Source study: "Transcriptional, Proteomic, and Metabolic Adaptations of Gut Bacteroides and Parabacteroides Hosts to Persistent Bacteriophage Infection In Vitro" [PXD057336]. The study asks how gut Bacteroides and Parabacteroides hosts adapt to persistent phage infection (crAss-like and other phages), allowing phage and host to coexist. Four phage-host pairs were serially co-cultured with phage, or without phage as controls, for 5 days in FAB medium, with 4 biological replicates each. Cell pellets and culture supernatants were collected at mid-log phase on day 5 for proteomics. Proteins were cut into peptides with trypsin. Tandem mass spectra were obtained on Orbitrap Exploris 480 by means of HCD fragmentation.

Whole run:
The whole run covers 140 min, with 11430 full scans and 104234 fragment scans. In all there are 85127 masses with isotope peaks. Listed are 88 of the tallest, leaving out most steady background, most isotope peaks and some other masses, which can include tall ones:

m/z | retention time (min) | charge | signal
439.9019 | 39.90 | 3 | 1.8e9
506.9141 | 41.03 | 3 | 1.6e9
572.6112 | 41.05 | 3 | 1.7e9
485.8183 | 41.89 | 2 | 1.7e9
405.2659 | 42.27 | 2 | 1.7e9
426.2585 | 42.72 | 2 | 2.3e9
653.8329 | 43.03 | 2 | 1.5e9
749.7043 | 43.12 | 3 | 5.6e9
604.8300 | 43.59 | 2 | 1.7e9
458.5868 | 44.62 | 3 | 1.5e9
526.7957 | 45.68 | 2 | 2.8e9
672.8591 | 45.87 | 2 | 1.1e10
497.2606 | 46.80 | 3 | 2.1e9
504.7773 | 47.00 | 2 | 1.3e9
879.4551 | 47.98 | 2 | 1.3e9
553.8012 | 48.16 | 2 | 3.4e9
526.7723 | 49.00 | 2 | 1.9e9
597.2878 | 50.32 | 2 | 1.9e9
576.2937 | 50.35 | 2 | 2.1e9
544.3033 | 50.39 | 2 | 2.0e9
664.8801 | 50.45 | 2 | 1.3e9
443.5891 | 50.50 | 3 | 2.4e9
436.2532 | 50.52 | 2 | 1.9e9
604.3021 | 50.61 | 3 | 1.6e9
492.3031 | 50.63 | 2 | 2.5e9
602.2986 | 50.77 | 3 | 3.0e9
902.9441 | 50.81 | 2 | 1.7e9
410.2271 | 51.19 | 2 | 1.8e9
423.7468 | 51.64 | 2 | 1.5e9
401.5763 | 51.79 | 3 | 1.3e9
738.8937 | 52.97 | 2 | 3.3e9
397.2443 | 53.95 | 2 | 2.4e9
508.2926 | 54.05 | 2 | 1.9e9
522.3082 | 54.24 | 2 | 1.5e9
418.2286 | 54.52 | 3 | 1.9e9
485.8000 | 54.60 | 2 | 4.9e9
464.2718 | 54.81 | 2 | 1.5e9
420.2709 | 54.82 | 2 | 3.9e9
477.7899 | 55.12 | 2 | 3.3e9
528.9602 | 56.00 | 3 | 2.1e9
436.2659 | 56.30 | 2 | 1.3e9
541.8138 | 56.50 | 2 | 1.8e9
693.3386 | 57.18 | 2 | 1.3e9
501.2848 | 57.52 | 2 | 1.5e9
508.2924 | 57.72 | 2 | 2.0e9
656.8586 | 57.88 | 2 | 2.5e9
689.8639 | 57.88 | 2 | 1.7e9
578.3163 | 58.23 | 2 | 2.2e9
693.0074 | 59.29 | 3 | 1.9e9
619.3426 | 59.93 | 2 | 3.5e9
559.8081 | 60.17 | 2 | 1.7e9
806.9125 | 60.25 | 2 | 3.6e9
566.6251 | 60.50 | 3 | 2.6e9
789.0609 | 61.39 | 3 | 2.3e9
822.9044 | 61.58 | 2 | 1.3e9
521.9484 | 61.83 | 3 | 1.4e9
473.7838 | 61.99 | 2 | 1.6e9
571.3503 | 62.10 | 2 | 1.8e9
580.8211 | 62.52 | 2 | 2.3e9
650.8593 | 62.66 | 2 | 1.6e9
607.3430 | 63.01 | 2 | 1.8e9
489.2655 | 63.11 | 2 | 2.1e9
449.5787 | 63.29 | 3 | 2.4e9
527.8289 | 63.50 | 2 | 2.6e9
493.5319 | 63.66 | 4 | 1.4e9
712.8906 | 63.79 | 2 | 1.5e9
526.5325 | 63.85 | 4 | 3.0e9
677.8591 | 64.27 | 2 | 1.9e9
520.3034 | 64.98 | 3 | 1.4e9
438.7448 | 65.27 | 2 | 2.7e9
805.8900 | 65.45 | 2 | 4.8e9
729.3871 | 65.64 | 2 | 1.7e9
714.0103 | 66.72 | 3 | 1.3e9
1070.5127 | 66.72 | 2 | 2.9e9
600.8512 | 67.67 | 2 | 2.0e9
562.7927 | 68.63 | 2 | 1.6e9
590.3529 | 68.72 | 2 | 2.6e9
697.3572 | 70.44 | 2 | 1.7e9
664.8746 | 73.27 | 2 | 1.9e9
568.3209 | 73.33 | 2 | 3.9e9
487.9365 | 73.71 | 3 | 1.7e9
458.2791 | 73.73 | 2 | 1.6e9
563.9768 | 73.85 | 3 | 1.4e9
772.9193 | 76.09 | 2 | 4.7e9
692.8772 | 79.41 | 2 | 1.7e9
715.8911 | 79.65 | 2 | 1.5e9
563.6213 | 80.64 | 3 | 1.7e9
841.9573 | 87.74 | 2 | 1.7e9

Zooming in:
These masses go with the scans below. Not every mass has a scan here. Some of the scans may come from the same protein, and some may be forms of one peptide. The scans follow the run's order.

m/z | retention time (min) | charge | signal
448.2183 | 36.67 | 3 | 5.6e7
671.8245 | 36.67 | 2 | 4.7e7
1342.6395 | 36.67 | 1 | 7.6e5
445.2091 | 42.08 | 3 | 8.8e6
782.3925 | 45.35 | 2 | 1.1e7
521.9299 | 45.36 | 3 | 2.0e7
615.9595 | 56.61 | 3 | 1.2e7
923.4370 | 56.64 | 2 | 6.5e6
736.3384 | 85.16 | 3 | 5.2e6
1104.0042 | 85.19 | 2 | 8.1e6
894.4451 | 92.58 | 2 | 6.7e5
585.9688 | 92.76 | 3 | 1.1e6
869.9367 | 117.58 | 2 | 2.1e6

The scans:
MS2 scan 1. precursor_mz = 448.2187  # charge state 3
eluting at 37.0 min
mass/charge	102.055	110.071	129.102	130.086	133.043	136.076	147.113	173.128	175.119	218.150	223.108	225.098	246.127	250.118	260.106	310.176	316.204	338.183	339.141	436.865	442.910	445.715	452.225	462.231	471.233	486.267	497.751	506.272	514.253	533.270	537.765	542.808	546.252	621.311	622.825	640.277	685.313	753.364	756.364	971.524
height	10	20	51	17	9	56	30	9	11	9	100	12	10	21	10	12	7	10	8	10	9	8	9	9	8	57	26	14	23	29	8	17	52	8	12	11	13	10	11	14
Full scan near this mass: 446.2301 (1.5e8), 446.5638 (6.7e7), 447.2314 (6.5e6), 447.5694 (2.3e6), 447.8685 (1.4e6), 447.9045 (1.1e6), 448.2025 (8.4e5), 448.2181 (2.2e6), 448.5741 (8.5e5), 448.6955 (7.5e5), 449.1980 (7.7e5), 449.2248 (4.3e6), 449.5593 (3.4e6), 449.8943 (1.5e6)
Likeliest peptide: NYAAVDRGGEYK (prob. 90%)
Explained peaks: 102.055 imm(E), 129.102 y1-H2O, 130.086 y1-NH3, 136.076 imm(Y), 147.113 y1, 250.118 a2, 260.106 b2-H2O, 310.176 y2, 462.231 y8++, 497.751 y9++, 533.270 y10++

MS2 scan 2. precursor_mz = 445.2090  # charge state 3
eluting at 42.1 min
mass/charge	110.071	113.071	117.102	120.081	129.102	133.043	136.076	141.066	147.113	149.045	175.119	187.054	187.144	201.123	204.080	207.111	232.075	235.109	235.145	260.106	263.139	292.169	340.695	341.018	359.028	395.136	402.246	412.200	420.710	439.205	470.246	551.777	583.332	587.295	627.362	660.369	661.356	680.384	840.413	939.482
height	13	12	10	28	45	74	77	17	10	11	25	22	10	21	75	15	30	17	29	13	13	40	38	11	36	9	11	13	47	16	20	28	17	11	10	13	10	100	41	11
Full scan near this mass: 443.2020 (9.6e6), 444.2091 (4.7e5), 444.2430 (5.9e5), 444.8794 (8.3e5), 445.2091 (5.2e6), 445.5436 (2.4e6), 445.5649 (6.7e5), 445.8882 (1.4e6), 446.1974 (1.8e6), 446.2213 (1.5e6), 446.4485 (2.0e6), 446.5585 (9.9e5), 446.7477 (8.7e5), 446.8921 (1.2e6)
Likeliest peptide: C[+57.0215]AYVC[+57.0215]PHASIR (prob. 99%)
Explained peaks: 110.071 imm(H), 133.043 a1, 136.076 imm(Y), 175.119 y1, 201.123 int(SI), 204.080 a2, 207.111 int(AY-CO), 232.075 b2, 235.109 int(AY), 235.145 int(YV-CO), 260.106 int(VC[+57.0215]), 263.139 int(YV), 292.169 y5++, 340.695 y6++, 395.136 b3, 412.200 y7-NH3++, 420.710 y7++, 439.205 prec-H2O+++, 470.246 y8++, 551.777 y9++, 583.332 y5, 587.295 y10++, 680.384 y6, 840.413 y7, 939.482 y8

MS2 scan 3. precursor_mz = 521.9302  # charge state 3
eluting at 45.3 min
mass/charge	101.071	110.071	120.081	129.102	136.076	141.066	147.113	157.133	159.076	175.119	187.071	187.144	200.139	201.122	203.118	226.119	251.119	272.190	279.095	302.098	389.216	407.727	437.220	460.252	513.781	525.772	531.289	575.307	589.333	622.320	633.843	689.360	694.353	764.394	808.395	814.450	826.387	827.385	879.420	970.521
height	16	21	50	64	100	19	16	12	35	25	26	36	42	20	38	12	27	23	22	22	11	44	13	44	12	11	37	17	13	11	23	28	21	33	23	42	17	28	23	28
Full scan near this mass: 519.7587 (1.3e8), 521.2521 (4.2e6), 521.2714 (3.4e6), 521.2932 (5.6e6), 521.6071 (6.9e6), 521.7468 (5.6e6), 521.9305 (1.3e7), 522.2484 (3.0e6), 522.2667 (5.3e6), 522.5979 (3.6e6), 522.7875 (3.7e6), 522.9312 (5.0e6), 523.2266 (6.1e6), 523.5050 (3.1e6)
Likeliest peptide: GEDIVNKNYAAVDR (prob. 99%)
Explained peaks: 136.076 imm(Y), 159.076 a2, 175.119 y1, 187.071 b2, 302.098 b3, 389.216 y3, 460.252 y4, 525.772 y9++, 531.289 y5, 575.307 y10++, 689.360 y12++, 694.353 y6, 808.395 y7

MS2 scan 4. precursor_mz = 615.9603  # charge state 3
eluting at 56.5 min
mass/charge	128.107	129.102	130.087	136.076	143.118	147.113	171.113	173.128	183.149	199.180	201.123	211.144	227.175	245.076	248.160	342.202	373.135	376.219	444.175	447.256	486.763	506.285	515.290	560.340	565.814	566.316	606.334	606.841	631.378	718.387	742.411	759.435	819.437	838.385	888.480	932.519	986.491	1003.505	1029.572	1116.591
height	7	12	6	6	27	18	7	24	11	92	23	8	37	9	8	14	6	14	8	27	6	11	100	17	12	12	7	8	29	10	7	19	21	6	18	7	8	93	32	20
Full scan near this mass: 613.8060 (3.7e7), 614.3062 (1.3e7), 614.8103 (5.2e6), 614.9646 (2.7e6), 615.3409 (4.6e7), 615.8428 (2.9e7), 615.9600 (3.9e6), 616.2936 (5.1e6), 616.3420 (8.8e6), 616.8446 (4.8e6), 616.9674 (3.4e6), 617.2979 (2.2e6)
Likeliest peptide: GIEDGTWYQGTAKYEK (prob. 60%); or another sequence or form (prob. 40%)
Explained peaks: 129.102 y1-H2O, 130.087 y1-NH3, 136.076 imm(Y), 143.118 a2, 147.113 y1, 171.113 b2, 838.385 y14++
Likely also present: ILDEQAIAGATK (2+), giving 227.175 b2, 248.160 y2, 342.202 b3, 376.219 y4, 447.256 y5, 560.340 y6, 631.378 y7, 759.435 y8, 888.480 y9, 1003.505 y10, 1116.591 y11

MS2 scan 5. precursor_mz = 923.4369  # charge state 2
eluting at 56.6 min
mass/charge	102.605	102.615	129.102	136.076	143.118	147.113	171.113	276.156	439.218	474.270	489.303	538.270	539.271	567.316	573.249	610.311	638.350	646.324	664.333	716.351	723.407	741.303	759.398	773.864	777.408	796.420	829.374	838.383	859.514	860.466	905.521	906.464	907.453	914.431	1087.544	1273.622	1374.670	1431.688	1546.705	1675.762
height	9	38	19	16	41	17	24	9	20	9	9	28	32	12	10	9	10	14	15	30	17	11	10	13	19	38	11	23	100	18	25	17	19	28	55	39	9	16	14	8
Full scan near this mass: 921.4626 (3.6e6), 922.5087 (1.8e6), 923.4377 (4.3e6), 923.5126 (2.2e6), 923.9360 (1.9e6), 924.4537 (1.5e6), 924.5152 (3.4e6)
Likeliest peptide: GIEDGTWYQGTAKYEK (prob. 99%)
Explained peaks: 129.102 y1-H2O, 136.076 imm(Y), 143.118 a2, 147.113 y1, 171.113 b2, 276.156 y2, 439.218 y3, 567.316 y4, 573.249 b6, 638.350 y5, 716.351 y12++, 773.864 y13++, 796.420 y7, 829.374 y14-H2O++, 838.383 y14++, 906.464 y8-H2O, 907.453 y8-NH3, 914.431 prec-H2O++, 1087.544 y9, 1273.622 y10, 1374.670 y11, 1431.688 y12, 1546.705 y13, 1675.762 y14

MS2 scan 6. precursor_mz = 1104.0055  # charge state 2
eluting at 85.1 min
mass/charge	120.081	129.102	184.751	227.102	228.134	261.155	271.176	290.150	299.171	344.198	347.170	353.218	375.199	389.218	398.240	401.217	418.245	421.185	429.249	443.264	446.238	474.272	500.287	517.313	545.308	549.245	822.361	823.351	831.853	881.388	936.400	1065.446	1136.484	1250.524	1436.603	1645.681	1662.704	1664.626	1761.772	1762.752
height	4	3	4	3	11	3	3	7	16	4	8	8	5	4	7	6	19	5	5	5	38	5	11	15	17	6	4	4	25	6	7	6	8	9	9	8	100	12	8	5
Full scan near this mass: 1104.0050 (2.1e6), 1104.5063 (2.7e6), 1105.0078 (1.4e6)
Likeliest peptide: GVAAFVPEWNAENC[+57.0215]IQC[+57.0215]NK (prob. 99%)
Explained peaks: 120.081 imm(F), 129.102 a2, 227.102 int(PE), 228.134 b3, 261.155 y2, 271.176 a4, 290.150 int(AAF), 299.171 b4, 344.198 int(FVP), 389.218 int(VAAF), 418.245 a5, 421.185 y3, 446.238 b5, 517.313 a6, 545.308 b6, 549.245 y4, 822.361 y6, 831.853 y13++, 881.388 y14++, 936.400 y7, 1065.446 y8, 1136.484 y9, 1250.524 y10, 1436.603 y11, 1645.681 y13-NH3, 1662.704 y13, 1761.772 y14

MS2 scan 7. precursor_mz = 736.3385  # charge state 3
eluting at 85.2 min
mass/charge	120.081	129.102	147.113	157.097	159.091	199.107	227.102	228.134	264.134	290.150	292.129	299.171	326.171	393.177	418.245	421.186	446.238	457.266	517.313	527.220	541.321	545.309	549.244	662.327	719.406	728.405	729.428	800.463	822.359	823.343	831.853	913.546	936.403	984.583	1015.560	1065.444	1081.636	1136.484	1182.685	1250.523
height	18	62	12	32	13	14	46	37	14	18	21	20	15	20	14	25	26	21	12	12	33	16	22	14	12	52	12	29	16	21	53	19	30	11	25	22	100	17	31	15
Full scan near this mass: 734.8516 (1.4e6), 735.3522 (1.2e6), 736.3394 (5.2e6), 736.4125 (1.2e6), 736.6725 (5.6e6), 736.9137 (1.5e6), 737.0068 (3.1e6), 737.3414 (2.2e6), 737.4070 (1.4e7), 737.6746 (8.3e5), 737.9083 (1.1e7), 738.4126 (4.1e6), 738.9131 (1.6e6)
The same neutral mass as scan 6, in a different charge state and at about the same time. The peaks in common include scan 6's y3, y4, y6, y7, y8, y9, y10 and y13++.
Likeliest peptide: GVAAFVPEWNAENC[+57.0215]IQC[+57.0215]NK (prob. 99%)
Explained peaks: 120.081 imm(F), 129.102 a2, 147.113 y1, 157.097 b2, 159.091 imm(W), 199.107 int(PE-CO), 227.102 int(PE), 228.134 b3, 290.150 int(AAF), 299.171 b4, 326.171 int(VPE), 418.245 a5, 421.186 y3, 446.238 b5, 517.313 a6, 545.309 b6, 549.244 y4, 662.327 y5, 822.359 y6, 823.343 y13-NH3++, 831.853 y13++, 936.403 y7, 1065.444 y8, 1136.484 y9, 1250.523 y10

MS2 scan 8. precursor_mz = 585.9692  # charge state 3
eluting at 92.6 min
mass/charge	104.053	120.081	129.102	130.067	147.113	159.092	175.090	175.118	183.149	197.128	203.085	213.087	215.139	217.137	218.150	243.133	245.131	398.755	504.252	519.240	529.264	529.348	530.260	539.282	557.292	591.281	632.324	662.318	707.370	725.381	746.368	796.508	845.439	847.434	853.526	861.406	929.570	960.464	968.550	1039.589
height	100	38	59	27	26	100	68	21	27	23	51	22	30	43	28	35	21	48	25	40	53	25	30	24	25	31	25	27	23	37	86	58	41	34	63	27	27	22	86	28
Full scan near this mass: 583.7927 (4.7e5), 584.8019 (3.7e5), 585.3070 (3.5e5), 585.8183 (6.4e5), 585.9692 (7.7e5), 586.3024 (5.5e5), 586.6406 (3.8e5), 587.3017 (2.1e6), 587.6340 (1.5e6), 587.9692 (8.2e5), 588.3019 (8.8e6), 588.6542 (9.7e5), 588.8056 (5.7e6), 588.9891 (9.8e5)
Likeliest peptide: QLTVDPAWVNLADDAK (prob. 99%)
Explained peaks: 129.102 y1-H2O, 147.113 y1, 159.092 imm(W), 218.150 y2, 519.240 y5, 539.282 b5-H2O, 557.292 b5, 632.324 y6, 707.370 b7-H2O, 725.381 b7, 746.368 y7, 845.439 y8

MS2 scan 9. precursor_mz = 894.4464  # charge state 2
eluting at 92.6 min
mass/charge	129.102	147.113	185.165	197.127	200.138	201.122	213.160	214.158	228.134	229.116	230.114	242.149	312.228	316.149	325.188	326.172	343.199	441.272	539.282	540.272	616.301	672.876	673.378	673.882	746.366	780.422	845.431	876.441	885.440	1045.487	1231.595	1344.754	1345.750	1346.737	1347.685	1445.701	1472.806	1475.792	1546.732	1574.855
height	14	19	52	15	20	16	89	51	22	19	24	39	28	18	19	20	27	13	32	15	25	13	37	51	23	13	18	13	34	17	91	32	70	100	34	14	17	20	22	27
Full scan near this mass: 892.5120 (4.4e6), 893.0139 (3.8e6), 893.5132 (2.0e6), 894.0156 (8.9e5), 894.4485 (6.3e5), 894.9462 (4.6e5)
Likeliest peptide: QLTVDPAW[+31.9898]VNLADDAK (prob. 40%); or another sequence or form (prob. 60%)
Explained peaks: 129.102 y1-H2O, 147.113 y1, 200.138 y2-H2O, 201.122 y2-NH3, 214.158 a2, 228.134 int(NL), 242.149 b2, 316.149 y3-NH3, 325.188 b3-H2O, 326.172 b3-NH3, 343.199 b3, 539.282 b5-H2O, 540.272 b5-NH3, 616.301 y11++, 746.366 y7, 845.431 y8, 885.440 prec-H2O++, 1045.487 y9-H2O, 1231.595 y11, 1445.701 y13, 1546.732 y14

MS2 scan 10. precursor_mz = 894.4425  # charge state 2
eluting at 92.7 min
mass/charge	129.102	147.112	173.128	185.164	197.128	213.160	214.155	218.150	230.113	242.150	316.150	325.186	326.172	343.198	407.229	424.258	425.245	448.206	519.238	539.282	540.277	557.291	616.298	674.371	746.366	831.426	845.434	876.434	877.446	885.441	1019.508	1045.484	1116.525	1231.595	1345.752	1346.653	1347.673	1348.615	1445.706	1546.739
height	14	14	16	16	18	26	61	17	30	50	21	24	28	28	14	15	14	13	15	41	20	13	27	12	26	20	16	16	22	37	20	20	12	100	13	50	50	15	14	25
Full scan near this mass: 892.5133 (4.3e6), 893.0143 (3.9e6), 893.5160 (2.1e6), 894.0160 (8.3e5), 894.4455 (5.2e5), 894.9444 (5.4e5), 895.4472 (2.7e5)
Compared with scan 8, the neutral mass is about 31.98 Da heavier. Recurring here: that scan's b5, y1, y2, y5, y7 and y8.
Likeliest peptide: QLTVDPAW[+31.9898]VNLADDAK (prob. 85%); or another sequence or form (prob. 15%)
Explained peaks: 129.102 y1-H2O, 147.112 y1, 214.155 a2, 218.150 y2, 242.150 b2, 316.150 y3-NH3, 325.186 b3-H2O, 326.172 b3-NH3, 343.198 b3, 424.258 b4-H2O, 425.245 b4-NH3, 448.206 y4, 519.238 y5, 539.282 b5-H2O, 557.291 b5, 616.298 y11++, 746.366 y7, 845.434 y8, 885.441 prec-H2O++, 1045.484 y9-H2O, 1116.525 y10-H2O, 1231.595 y11, 1445.706 y13, 1546.739 y14

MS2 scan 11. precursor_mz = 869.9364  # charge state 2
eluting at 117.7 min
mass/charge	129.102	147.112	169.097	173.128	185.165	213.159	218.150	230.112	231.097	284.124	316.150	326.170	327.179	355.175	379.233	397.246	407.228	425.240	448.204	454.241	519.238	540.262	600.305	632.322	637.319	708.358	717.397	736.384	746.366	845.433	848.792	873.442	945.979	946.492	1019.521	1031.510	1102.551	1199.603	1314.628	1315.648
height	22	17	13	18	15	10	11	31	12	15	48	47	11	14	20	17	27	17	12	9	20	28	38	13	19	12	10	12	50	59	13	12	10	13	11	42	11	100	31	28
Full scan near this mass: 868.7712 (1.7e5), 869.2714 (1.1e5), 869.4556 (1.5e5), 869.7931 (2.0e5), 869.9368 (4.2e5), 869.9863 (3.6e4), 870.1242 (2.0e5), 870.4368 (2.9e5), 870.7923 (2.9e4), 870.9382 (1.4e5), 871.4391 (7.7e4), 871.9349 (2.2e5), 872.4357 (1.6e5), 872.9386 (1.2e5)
Compared with scan 8, this peptide measures about 17.03 Da lighter. Recurring here: that scan's y1, y2, y5, y6, y7 and y8. Moved by the same mass: scan 8's b5 to 540.262, b7 to 708.358.
Likeliest peptide: [-17.0265]-QLTVDPAWVNLADDAK (prob. 99%)
Explained peaks: 129.102 y1-H2O, 147.112 y1, 169.097 int(PA), 218.150 y2, 284.124 int(DPA), 316.150 y3-NH3, 326.170 b3, 355.175 int(PAW), 397.246 a4, 407.228 b4-H2O, 425.240 b4, 448.204 y4, 454.241 int(PAWV), 519.238 y5, 540.262 b5, 600.305 y11++, 632.322 y6, 637.319 b6, 708.358 b7, 746.366 y7, 845.433 y8, 1031.510 y9, 1102.551 y10, 1199.603 y11, 1314.628 y12

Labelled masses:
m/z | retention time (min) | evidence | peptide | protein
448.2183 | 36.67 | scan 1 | NYAAVDRGGEYK | nifJ
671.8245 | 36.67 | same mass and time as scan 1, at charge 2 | NYAAVDRGGEYK | nifJ
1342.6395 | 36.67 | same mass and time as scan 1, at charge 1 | NYAAVDRGGEYK | nifJ
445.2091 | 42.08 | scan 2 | C[+57.0215]AYVC[+57.0215]PHASIR | nifJ
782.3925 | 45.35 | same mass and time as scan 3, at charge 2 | GEDIVNKNYAAVDR | nifJ
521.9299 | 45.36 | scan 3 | GEDIVNKNYAAVDR | nifJ
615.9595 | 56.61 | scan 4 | GIEDGTWYQGTAKYEK (uncertain) | nifJ, if the peptide is right
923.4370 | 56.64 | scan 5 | GIEDGTWYQGTAKYEK | nifJ
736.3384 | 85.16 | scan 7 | GVAAFVPEWNAENC[+57.0215]IQC[+57.0215]NK | nifJ
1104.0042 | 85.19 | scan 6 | GVAAFVPEWNAENC[+57.0215]IQC[+57.0215]NK | nifJ
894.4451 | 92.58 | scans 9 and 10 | QLTVDPAW[+31.9898]VNLADDAK | nifJ
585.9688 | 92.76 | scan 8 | QLTVDPAWVNLADDAK | nifJ
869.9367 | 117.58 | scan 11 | [-17.0265]-QLTVDPAWVNLADDAK | nifJ

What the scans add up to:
- Scans 1, 2, 3, 5, 6, 7, 8, 10 and 11: 6 peptides of Pyruvate:ferredoxin (Flavodoxin) oxidoreductase (nifJ, A0AAQ0LLQ6, Bacteroides intestinalis). These scans cover residues 595-629, 660-675 and 677-706 of its 1185 residues. Scans 4 and 9 may belong here too.